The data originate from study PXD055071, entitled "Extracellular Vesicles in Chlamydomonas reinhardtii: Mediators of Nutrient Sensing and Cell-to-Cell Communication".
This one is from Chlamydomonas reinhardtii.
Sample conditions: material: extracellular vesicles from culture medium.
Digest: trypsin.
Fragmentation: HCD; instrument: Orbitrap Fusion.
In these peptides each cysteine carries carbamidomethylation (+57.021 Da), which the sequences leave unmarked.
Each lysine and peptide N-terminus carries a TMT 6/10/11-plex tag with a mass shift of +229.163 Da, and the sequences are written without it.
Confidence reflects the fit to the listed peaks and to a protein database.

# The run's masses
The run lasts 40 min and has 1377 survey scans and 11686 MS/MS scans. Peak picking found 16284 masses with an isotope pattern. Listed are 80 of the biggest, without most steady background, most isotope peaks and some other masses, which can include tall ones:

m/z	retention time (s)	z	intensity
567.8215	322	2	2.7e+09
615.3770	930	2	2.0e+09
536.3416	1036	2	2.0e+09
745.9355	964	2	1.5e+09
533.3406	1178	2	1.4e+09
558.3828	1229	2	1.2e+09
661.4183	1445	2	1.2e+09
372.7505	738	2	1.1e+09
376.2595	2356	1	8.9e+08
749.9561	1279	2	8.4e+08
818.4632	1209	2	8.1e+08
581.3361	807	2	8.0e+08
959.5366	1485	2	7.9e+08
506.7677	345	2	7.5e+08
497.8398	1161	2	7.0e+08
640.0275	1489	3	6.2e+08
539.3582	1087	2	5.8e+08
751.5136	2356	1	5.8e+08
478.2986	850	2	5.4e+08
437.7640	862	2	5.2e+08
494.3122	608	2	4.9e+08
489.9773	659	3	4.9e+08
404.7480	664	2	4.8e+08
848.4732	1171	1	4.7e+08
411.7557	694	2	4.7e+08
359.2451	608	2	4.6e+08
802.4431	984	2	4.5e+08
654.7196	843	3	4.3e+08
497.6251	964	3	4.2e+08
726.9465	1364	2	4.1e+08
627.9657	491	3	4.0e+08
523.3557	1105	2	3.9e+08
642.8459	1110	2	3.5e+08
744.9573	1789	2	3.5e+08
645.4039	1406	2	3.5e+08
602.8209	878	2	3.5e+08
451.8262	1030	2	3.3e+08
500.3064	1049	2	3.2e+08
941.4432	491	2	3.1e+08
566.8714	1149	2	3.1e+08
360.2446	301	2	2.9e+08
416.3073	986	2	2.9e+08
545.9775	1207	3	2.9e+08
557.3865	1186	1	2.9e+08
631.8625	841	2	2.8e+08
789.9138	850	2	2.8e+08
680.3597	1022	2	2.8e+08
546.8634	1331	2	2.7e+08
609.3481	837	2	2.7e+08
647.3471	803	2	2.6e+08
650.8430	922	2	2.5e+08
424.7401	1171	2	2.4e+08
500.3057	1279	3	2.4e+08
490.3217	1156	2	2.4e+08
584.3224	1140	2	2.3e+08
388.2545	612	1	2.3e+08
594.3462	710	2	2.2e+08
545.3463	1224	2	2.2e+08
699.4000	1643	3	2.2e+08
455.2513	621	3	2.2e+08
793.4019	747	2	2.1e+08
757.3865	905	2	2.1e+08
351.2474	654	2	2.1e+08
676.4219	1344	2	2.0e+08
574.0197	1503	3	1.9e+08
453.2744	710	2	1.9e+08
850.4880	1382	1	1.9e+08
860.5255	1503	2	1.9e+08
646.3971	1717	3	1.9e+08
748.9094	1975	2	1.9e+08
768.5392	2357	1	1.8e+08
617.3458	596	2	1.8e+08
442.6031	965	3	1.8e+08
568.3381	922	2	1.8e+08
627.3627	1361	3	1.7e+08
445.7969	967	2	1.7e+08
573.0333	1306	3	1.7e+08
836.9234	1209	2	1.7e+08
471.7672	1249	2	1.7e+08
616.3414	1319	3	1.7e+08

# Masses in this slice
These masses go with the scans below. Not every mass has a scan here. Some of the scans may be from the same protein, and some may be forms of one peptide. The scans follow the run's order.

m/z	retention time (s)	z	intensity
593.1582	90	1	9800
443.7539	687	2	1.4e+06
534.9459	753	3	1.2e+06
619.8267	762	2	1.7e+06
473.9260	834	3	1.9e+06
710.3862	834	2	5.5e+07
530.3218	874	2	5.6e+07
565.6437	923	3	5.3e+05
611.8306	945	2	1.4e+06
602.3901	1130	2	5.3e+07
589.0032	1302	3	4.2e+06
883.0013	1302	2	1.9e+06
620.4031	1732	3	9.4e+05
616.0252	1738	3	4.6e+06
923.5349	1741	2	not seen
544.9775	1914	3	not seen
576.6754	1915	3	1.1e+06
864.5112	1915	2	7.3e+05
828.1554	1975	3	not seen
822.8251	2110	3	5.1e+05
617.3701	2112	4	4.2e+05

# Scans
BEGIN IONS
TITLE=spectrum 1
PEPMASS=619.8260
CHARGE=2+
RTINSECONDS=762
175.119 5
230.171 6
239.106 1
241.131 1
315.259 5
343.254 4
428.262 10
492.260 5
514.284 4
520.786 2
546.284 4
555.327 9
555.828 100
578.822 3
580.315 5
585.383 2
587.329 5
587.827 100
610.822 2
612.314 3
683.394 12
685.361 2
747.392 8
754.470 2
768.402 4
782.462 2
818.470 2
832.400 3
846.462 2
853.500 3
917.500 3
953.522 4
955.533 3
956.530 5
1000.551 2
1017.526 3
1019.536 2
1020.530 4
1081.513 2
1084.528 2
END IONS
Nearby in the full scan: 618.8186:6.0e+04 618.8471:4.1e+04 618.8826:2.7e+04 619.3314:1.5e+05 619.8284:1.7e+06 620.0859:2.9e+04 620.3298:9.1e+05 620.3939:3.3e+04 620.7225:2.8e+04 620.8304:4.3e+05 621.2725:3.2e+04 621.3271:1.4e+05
Ions assigned:
* 175.119 = y1
* 230.171 = whole tag
* 315.259 = a1
* 343.254 = b1
* 428.262 = y4-CH4SO
* 492.260 = y4
* 587.827 = p-CH4SO^2
* 610.822 = p-H2O^2
* 683.394 = b5-CH4SO
* 685.361 = y7-CH4SO
* 747.392 = b5
* 782.462 = b6-CH4SO
* 818.470 = a6
* 832.400 = y8-CH4SO
* 846.462 = b6
* 853.500 = b7-CH4SO
* 917.500 = b7
Best match: LM(ox)AADVAM(ox)R [highly likely, 90%]
Protein: FAS1 domain-containing protein (CHLRE_06g278170v5, A0A2K3DP33)

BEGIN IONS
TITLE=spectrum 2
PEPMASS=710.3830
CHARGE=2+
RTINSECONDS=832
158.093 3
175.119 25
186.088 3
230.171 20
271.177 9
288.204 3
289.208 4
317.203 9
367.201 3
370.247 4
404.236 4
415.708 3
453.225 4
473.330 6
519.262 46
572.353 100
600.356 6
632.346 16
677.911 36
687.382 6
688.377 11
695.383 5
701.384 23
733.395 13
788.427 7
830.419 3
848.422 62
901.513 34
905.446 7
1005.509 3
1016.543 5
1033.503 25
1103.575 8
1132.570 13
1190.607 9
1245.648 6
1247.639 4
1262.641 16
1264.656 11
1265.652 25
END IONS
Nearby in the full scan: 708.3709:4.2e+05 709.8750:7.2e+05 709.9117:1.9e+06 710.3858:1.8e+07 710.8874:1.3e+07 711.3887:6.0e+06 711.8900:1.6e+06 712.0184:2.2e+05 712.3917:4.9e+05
Ions assigned:
* 158.093 = y1-NH3
* 175.119 = y1
* 186.088 = GQ internal
* 230.171 = whole tag
* 271.177 = y2-NH3
* 288.204 = y2
* 289.208 = a1
* 317.203 = b1
* 370.247 = y3-NH3
* 404.236 = b2
* 519.262 = b3
* 572.353 = y5
* 632.346 = b4
* 687.382 = y6
* 701.384 = p-H2O^2
* 733.395 = b5
* 788.427 = y7
* 830.419 = b6-H2O
* 848.422 = b6
* 901.513 = y8
* 905.446 = b7
* 1005.509 = a8
* 1016.543 = y9
* 1033.503 = b8
* 1103.575 = y10
* 1132.570 = b9
* 1245.648 = b10
Best match: SSDLTDGQVIR [highly likely, 90%]
Protein: FAS1 domain-containing protein (CHLRE_06g278170v5, A0A2K3DP33)

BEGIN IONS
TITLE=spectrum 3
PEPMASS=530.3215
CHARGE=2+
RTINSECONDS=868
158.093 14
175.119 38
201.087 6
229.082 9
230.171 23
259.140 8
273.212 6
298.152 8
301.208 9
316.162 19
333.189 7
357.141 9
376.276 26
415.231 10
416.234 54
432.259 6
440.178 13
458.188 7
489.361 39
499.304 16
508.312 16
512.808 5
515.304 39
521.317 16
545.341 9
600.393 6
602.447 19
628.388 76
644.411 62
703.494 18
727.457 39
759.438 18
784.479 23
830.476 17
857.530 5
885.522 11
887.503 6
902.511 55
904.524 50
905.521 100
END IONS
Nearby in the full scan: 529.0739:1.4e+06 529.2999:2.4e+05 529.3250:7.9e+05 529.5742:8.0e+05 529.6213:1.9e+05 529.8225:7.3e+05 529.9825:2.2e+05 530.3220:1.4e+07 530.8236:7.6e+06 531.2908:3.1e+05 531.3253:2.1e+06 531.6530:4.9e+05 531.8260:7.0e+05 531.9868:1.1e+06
Ions assigned:
* 158.093 = y1-NH3
* 175.119 = y1
* 230.171 = whole tag
* 259.140 = y2-NH3
* 273.212 = a1
* 301.208 = b1
* 316.162 = y3-NH3
* 333.189 = y3
* 415.231 = y4-NH3
* 416.234 = b2
* 432.259 = y4
* 515.304 = b3
* 521.317 = p-H2O^2
* 545.341 = y5
* 600.393 = a4
* 628.388 = b4
* 644.411 = y6
* 727.457 = b5
* 759.438 = y7
* 784.479 = b6
* 857.530 = a7
* 885.522 = b7
Best match: ADVLVGTR [almost certain, 99%]
Protein: FAS1 domain-containing protein (CHLRE_06g278170v5, A0A2K3DP33)

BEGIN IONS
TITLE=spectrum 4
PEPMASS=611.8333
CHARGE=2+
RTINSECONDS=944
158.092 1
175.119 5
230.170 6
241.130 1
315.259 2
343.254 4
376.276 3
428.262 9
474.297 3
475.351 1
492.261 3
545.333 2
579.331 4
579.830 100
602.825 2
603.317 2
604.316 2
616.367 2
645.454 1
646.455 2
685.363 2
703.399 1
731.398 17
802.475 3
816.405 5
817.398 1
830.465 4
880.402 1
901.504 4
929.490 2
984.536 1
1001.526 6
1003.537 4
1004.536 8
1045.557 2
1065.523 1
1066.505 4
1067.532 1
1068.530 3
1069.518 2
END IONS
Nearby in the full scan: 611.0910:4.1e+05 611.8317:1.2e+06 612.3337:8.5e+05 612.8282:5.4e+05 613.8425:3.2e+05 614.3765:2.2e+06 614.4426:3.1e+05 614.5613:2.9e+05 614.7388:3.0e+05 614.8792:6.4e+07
Compared with scan 1, the neutral mass is about 15.99 Da lighter. Recurring here: that scan's b1, y1 and y4. Moved by the same mass: scan 1's b5 to 731.398, b6 to 830.465, b7 to 901.504.
Ions assigned:
* 158.092 = y1-NH3
* 175.119 = y1
* 230.170 = whole tag
* 315.259 = a1
* 343.254 = b1
* 428.262 = y4-CH4SO
* 474.297 = b2
* 492.261 = y4
* 545.333 = b3
* 579.830 = p-CH4SO^2
* 602.825 = p-H2O^2
* 603.317 = p-NH3^2
* 616.367 = b4
* 685.363 = y7-CH4SO
* 703.399 = a5
* 731.398 = b5
* 802.475 = a6
* 816.405 = y8-CH4SO
* 830.465 = b6
* 880.402 = y8
* 901.504 = b7
* 984.536 = b8-CH4SO
Best match: LMAADVAM(ox)R [highly likely, 90%]
Protein: FAS1 domain-containing protein (CHLRE_06g278170v5, A0A2K3DP33)

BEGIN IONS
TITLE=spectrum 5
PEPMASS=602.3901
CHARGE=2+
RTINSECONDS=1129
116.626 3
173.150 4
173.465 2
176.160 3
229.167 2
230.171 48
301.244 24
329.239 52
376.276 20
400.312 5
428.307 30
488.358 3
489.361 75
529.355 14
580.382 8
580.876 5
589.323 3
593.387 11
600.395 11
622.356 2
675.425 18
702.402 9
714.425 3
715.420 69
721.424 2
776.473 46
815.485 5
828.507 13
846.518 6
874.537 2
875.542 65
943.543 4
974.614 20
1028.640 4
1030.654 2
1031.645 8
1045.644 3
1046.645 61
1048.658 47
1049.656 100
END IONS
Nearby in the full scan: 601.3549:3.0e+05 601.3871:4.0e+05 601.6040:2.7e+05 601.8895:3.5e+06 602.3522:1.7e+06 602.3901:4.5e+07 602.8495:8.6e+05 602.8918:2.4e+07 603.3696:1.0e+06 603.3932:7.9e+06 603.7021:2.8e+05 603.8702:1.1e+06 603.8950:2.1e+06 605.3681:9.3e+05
Ions assigned:
* 230.171 = whole tag
* 301.244 = a1
* 329.239 = b1
* 376.276 = y1
* 400.312 = a2
* 428.307 = b2
* 489.361 = y2
* 529.355 = b3
* 593.387 = p-H2O^2
* 600.395 = b4
* 675.425 = y4
* 715.420 = b5
* 776.473 = y5
* 828.507 = b6
* 875.542 = y6
Best match: VVTADLK [almost certain, 99%]
Protein: FAS1 domain-containing protein (CHLRE_06g278170v5, A0A2K3DP33)

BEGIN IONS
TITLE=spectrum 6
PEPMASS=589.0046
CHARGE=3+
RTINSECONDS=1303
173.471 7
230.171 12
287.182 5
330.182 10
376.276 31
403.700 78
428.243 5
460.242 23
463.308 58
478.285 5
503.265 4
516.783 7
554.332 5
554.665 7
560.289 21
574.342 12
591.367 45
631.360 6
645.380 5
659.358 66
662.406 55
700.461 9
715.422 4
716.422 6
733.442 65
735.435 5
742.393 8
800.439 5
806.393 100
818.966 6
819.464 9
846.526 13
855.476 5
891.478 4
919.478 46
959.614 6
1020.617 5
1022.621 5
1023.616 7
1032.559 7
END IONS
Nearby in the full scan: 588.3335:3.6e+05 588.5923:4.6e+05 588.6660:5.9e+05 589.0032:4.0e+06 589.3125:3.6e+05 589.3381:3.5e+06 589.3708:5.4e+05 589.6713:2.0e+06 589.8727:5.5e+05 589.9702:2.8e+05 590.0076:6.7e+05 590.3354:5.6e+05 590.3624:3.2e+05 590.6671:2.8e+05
Ions assigned:
* 230.171 = whole tag
* 287.182 = y3-H2O^2
* 376.276 = y1
* 463.308 = y2
* 503.265 = b3
* 560.289 = b4
* 574.342 = y3-NH3
* 591.367 = y3
* 631.360 = a5
* 645.380 = y4-NH3
* 659.358 = b5
* 662.406 = y4
* 716.422 = y5-NH3
* 733.442 = y5
* 742.393 = b6-CH4SO
* 806.393 = b6
* 846.526 = y6
* 855.476 = b7-CH4SO
* 891.478 = a7
* 919.478 = b7
* 959.614 = y7
* 1032.559 = b8
Best match: DSAGVM(ox)ILAAQSK [almost certain, 99%]
Protein: FAS1 domain-containing protein (CHLRE_06g278170v5, A0A2K3DP33)

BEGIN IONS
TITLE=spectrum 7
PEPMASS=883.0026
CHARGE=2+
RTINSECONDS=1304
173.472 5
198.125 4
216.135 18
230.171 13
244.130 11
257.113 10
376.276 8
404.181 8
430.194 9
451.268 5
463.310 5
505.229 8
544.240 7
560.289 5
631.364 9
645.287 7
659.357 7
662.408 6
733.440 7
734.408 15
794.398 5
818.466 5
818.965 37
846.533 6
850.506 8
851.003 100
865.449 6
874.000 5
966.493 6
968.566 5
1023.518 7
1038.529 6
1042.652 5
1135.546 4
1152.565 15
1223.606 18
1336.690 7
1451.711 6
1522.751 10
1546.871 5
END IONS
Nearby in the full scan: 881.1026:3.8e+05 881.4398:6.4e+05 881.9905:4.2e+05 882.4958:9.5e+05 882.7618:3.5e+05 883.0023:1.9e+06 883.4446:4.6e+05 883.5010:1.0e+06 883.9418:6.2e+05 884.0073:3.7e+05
Same neutral mass as scan 6, in a different charge state and at about the same time. Shared peaks include scan 6's b4, b5, y1, y2, y4, y5 and y6.
Ions assigned:
* 230.171 = whole tag
* 376.276 = y1
* 463.310 = y2
* 560.289 = b4
* 631.364 = a5
* 659.357 = b5
* 662.408 = y4
* 733.440 = y5
* 846.533 = y6
* 851.003 = p-CH4SO^2
* 874.000 = p-H2O^2
* 968.566 = b8-CH4SO
* 1042.652 = y8-CH4SO
Best match: DSAGVM(ox)ILAAQSK [highly likely, 90%]
Protein: FAS1 domain-containing protein (CHLRE_06g278170v5, A0A2K3DP33)

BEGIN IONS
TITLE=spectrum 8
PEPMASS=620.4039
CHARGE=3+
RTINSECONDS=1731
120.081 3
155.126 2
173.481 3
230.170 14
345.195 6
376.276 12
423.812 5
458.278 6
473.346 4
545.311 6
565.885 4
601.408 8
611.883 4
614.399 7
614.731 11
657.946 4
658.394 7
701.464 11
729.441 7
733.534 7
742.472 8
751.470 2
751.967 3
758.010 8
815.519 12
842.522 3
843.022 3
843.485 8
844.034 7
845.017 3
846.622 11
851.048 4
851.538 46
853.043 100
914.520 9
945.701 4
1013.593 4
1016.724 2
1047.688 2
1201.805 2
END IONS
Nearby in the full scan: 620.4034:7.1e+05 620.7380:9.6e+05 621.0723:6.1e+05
Ions assigned:
* 230.170 = whole tag
* 345.195 = b1
* 376.276 = y1
* 423.812 = y3^2
* 458.278 = b2
* 473.346 = y4^2
* 545.311 = b3
* 565.885 = y6^2
* 601.408 = y7^2
* 614.399 = p-H2O^3
* 614.731 = p-NH3^3
* 657.946 = y8^2
* 658.394 = b4
* 701.464 = y9^2
* 729.441 = b5
* 733.534 = y2
* 742.472 = b10^2
* 758.010 = y10^2
* 843.485 = b6
* 846.622 = y3
* 914.520 = b7
* 945.701 = y4
* 1013.593 = b8
* 1016.724 = y5
* 1201.805 = y7
Best match: DLSIANAVLKK [almost certain, 99%]
Protein: FAS1 domain-containing protein (CHLRE_06g278170v5, A0A2K3DP33)

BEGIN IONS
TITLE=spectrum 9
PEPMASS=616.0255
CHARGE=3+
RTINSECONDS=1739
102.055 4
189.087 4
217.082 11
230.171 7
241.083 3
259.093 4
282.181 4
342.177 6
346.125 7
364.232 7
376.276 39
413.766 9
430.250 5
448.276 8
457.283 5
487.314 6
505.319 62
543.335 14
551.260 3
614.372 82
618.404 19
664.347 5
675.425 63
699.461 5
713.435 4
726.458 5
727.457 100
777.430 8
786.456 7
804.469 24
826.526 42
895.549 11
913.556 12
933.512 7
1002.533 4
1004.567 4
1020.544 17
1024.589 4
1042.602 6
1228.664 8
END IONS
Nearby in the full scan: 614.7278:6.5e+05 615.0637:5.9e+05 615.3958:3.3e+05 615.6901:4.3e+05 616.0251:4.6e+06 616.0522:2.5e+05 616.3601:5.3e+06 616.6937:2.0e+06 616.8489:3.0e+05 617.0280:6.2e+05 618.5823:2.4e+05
Ions assigned:
* 102.055 = immonium E
* 189.087 = SE-CO internal
* 217.082 = SE internal
* 230.171 = whole tag
* 241.083 = EE-H2O internal
* 259.093 = EE internal
* 346.125 = SEE internal
* 376.276 = y1
* 430.250 = b2
* 487.314 = y2-H2O
* 505.319 = y2
* 543.335 = b3
* 614.372 = b4
* 618.404 = y3
* 675.425 = y4
* 699.461 = a5
* 727.457 = b5
* 786.456 = y5-H2O
* 804.469 = y5
* 826.526 = b6
* 895.549 = b7-H2O
* 913.556 = b7
* 933.512 = y6
* 1002.533 = y7-H2O
* 1020.544 = y7
* 1024.589 = b8-H2O
* 1042.602 = b8
* 1228.664 = b10
Best match: EALAIVSEEGLEK [almost certain, 99%]
Protein: alanine--glyoxylate transaminase (CHLRE_06g294650v5, A8JFJ2)

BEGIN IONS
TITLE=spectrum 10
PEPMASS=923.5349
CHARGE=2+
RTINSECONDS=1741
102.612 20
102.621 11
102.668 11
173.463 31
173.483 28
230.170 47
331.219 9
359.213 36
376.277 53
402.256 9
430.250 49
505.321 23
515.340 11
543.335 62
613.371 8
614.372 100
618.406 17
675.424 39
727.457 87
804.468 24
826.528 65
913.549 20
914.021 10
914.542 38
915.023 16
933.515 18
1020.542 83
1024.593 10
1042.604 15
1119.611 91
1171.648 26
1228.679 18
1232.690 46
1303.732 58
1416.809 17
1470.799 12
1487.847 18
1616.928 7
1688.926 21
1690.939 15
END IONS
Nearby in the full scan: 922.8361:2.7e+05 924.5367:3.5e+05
Same neutral mass as scan 9, in a different charge state and at about the same time. Shared peaks include that scan's b10, y1, y2, y3, y4, y5, y6 and y7.
Ions assigned:
* 230.170 = whole tag
* 331.219 = a1
* 359.213 = b1
* 376.277 = y1
* 402.256 = a2
* 430.250 = b2
* 505.321 = y2
* 515.340 = a3
* 543.335 = b3
* 614.372 = b4
* 618.406 = y3
* 675.424 = y4
* 727.457 = b5
* 804.468 = y5
* 826.528 = b6
* 913.549 = b7
* 914.542 = p-H2O^2
* 915.023 = p-NH3^2
* 933.515 = y6
* 1020.542 = y7
* 1024.593 = b8-H2O
* 1042.604 = b8
* 1119.611 = y8
* 1171.648 = b9
* 1228.679 = b10
* 1232.690 = y9
* 1303.732 = y10
* 1416.809 = y11
* 1470.799 = b12
* 1487.847 = y12
Best match: EALAIVSEEGLEK [almost certain, 99%]
Protein: alanine--glyoxylate transaminase (CHLRE_06g294650v5, A8JFJ2)

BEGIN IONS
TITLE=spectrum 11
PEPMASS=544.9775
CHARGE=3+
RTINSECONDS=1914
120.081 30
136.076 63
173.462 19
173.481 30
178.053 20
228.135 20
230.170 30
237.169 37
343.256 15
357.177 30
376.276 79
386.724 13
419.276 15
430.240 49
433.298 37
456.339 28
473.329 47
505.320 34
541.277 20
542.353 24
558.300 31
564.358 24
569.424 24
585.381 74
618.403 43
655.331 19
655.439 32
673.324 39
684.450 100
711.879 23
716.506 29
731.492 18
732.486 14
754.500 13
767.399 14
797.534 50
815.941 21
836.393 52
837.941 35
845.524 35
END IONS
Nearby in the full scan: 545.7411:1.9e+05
Ions assigned:
* 136.076 = immonium Y
* 230.170 = whole tag
* 343.256 = b1
* 430.240 = y4
* 456.339 = b2
* 541.277 = y5-NH3
* 558.300 = y5
* 585.381 = b3
* 673.324 = y6
* 684.450 = b4
* 797.534 = b5
* 836.393 = y7
Best match: LLEVLYDQPTGR [almost certain, 99%]
Protein: Long flagella protein LF4 (LF4, Q7X678)

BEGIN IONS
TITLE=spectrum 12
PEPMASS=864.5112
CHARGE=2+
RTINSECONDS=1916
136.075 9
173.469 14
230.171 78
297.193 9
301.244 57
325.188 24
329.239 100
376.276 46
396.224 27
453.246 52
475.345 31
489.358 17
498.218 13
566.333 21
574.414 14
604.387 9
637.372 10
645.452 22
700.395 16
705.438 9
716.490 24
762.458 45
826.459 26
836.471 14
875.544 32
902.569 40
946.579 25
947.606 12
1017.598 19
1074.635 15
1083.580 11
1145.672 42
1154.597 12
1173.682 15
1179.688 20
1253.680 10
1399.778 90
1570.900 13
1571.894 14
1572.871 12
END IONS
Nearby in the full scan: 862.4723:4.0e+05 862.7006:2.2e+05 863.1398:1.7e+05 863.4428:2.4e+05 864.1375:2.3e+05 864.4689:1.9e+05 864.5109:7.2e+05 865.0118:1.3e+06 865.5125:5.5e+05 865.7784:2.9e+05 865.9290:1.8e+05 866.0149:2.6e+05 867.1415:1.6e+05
Ions assigned:
* 230.171 = whole tag
* 301.244 = a1
* 329.239 = b1
* 376.276 = y1
* 475.345 = y2
* 498.218 = PEGVD internal
* 574.414 = y3
* 645.452 = y4
* 700.395 = y11^2
* 716.490 = y5
* 826.459 = b6
* 902.569 = y6
* 1017.598 = y7
* 1083.580 = b8
* 1154.597 = b9
* 1173.682 = y9
* 1253.680 = b10
* 1399.778 = y11
Best match: VPEGVDWAAVVK [almost certain, 99%]
Protein: alanine--glyoxylate transaminase (CHLRE_06g294650v5, A8JFJ2)

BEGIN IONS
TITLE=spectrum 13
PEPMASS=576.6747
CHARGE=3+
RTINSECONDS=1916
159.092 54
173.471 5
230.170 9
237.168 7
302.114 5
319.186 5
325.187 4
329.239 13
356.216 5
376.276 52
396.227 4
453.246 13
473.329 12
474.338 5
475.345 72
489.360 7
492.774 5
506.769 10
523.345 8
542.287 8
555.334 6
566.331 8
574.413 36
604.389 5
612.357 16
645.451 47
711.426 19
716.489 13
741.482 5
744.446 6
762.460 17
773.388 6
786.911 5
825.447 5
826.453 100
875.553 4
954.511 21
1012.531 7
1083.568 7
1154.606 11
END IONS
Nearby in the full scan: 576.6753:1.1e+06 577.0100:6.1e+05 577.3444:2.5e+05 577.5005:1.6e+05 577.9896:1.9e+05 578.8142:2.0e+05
Same neutral mass as scan 12, at another charge and at about the same time. The peaks in common include scan 12's b6, b8, b9, y1, y2, y3, y4 and y5.
Ions assigned:
* 159.092 = immonium W
* 230.170 = whole tag
* 302.114 = DW internal
* 329.239 = b1
* 376.276 = y1
* 475.345 = y2
* 555.334 = b3
* 574.413 = y3
* 612.357 = b4
* 645.451 = y4
* 711.426 = b5
* 716.489 = y5
* 826.453 = b6
* 1012.531 = b7
* 1083.568 = b8
* 1154.606 = b9
Best match: VPEGVDWAAVVK [almost certain, 99%]
Protein: alanine--glyoxylate transaminase (CHLRE_06g294650v5, A8JFJ2)

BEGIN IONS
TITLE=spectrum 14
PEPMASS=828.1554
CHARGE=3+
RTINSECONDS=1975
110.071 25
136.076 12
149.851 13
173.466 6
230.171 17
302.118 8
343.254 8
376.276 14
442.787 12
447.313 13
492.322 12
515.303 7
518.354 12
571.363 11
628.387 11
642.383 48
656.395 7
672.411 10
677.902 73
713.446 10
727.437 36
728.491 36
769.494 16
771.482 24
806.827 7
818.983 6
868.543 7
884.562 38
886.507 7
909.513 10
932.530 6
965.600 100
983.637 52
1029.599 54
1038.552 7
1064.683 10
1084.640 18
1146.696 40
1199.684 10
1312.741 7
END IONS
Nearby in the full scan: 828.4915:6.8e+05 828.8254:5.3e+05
Ions assigned:
* 110.071 = immonium H
* 136.076 = immonium Y
* 230.171 = whole tag
* 302.118 = PGM(ox) internal
* 376.276 = y1
* 447.313 = y2
* 515.303 = y8^2
* 518.354 = y3
* 642.383 = b9^2
* 672.411 = b4
* 677.902 = b10^2
* 727.437 = b11^2
* 728.491 = y5
* 771.482 = b5
* 806.827 = p-CH4SO^3
* 868.543 = y7-CH4SO
* 884.562 = b6
* 965.600 = y8-CH4SO
* 983.637 = b7
* 1029.599 = y8
* 1146.696 = b8
Best match: VLTEVIVYHAVPGM(ox)PLAAK [almost certain, 98%]
Protein: FAS1 domain-containing protein (CHLRE_06g278170v5, A0A2K3DP33)

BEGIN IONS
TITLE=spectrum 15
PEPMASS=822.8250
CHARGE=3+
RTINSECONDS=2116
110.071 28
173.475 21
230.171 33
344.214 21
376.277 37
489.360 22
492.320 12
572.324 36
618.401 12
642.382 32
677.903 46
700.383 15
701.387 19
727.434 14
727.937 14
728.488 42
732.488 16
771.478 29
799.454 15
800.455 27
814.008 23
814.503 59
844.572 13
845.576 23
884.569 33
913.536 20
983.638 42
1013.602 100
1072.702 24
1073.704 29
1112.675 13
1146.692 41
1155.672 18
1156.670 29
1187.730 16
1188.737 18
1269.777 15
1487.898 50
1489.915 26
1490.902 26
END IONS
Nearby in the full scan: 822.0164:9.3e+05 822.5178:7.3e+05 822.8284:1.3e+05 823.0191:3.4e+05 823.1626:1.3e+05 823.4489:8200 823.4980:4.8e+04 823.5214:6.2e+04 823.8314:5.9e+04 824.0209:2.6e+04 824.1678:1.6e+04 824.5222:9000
Compared with scan 14, this peptide measures about 15.99 Da lighter. Shared peaks include scan 14's b6, b7, b8, b9^2, b10^2, b11^2, y1 and y5. Moved by the same mass: scan 14's y8 to 1013.602.
Ions assigned:
* 110.071 = immonium H
* 230.171 = whole tag
* 376.277 = y1
* 642.382 = b9^2
* 677.903 = b10^2
* 727.434 = b11^2
* 727.937 = b11^2 M+1
* 728.488 = y5
* 771.478 = b5
* 884.569 = b6
* 983.638 = b7
* 1013.602 = y8
* 1112.675 = y9
* 1146.692 = b8
Best match: VLTEVIVYHAVPGMPLAAK [almost certain, 99%]
Protein: FAS1 domain-containing protein (CHLRE_06g278170v5, A0A2K3DP33)
Likely interfering peptide: NIDQVLLELK, charge 2, m/z 822.02; its peaks: y2 489.360, b3 572.324, y3 618.401, b4 700.383, b5 799.454, y5 844.572

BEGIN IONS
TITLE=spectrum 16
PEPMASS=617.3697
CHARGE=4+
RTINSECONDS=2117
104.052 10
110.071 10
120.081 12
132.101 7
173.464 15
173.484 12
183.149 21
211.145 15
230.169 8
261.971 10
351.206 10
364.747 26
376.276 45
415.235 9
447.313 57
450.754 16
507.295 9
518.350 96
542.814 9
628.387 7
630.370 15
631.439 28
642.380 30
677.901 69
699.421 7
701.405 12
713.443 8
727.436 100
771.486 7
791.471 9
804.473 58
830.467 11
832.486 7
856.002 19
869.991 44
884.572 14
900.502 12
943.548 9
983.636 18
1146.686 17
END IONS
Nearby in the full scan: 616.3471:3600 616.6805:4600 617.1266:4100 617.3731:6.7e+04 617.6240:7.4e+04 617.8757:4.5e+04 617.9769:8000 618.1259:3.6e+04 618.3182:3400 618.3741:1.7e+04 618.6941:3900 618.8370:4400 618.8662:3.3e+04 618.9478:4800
Same neutral mass as scan 15, in a different charge state and at about the same time. Shared peaks include that scan's b5, b6, b7, b8, b9^2, b10^2, b11^2 and y1.
Ions assigned:
* 104.052 = immonium M
* 110.071 = immonium H
* 183.149 = PL-CO internal
* 211.145 = PL internal
* 230.169 = whole tag
* 364.747 = y5^2
* 376.276 = y1
* 447.313 = y2
* 518.350 = y3
* 631.439 = y4
* 642.380 = b9^2
* 677.901 = b10^2
* 727.436 = b11^2
* 771.486 = b5
* 804.473 = b13^2
* 869.991 = b14^2
* 884.572 = b6
* 983.636 = b7
* 1146.686 = b8
Best match: VLTEVIVYHAVPGMPLAAK [almost certain, 99%]
Protein: FAS1 domain-containing protein (CHLRE_06g278170v5, A0A2K3DP33)

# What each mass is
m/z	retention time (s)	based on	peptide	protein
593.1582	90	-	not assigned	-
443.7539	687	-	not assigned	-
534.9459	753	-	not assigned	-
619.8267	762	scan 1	LM(ox)AADVAM(ox)R	FAS1 domain-containing protein (A0A2K3DP33)
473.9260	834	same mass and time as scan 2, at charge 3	SSDLTDGQVIR	FAS1 domain-containing protein (A0A2K3DP33)
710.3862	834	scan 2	SSDLTDGQVIR	FAS1 domain-containing protein (A0A2K3DP33)
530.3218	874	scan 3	ADVLVGTR	FAS1 domain-containing protein (A0A2K3DP33)
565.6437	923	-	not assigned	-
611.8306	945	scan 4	LMAADVAM(ox)R	FAS1 domain-containing protein (A0A2K3DP33)
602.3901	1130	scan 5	VVTADLK	FAS1 domain-containing protein (A0A2K3DP33)
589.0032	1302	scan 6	DSAGVM(ox)ILAAQSK	FAS1 domain-containing protein (A0A2K3DP33)
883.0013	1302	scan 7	DSAGVM(ox)ILAAQSK	FAS1 domain-containing protein (A0A2K3DP33)
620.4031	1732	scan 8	DLSIANAVLKK	FAS1 domain-containing protein (A0A2K3DP33)
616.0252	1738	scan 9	EALAIVSEEGLEK	alanine--glyoxylate transaminase (A8JFJ2)
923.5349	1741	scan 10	EALAIVSEEGLEK	alanine--glyoxylate transaminase (A8JFJ2)
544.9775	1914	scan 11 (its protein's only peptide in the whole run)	LLEVLYDQPTGR	LF4 (rests on one peptide)
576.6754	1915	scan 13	VPEGVDWAAVVK	alanine--glyoxylate transaminase (A8JFJ2)
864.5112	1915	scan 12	VPEGVDWAAVVK	alanine--glyoxylate transaminase (A8JFJ2)
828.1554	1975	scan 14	VLTEVIVYHAVPGM(ox)PLAAK	FAS1 domain-containing protein (A0A2K3DP33)
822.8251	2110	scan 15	VLTEVIVYHAVPGMPLAAK	FAS1 domain-containing protein (A0A2K3DP33)
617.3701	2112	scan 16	VLTEVIVYHAVPGMPLAAK	FAS1 domain-containing protein (A0A2K3DP33)

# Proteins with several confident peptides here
- Scans 1, 2, 3, 4, 5, 6, 7, 8, 14, 15 and 16: 7 peptides of FAS1 domain-containing protein (CHLRE_06g278170v5, A0A2K3DP33). These scans cover residues 65-75, 119-137, 159-171, 174-180, 289-297, 343-350 and 675-685 of its 1299 residues.
- Scans 9, 10, 12 and 13: 2 peptides of alanine--glyoxylate transaminase (CHLRE_06g294650v5, A8JFJ2). These scans cover residues 306-318 and 358-369 of its 422 residues.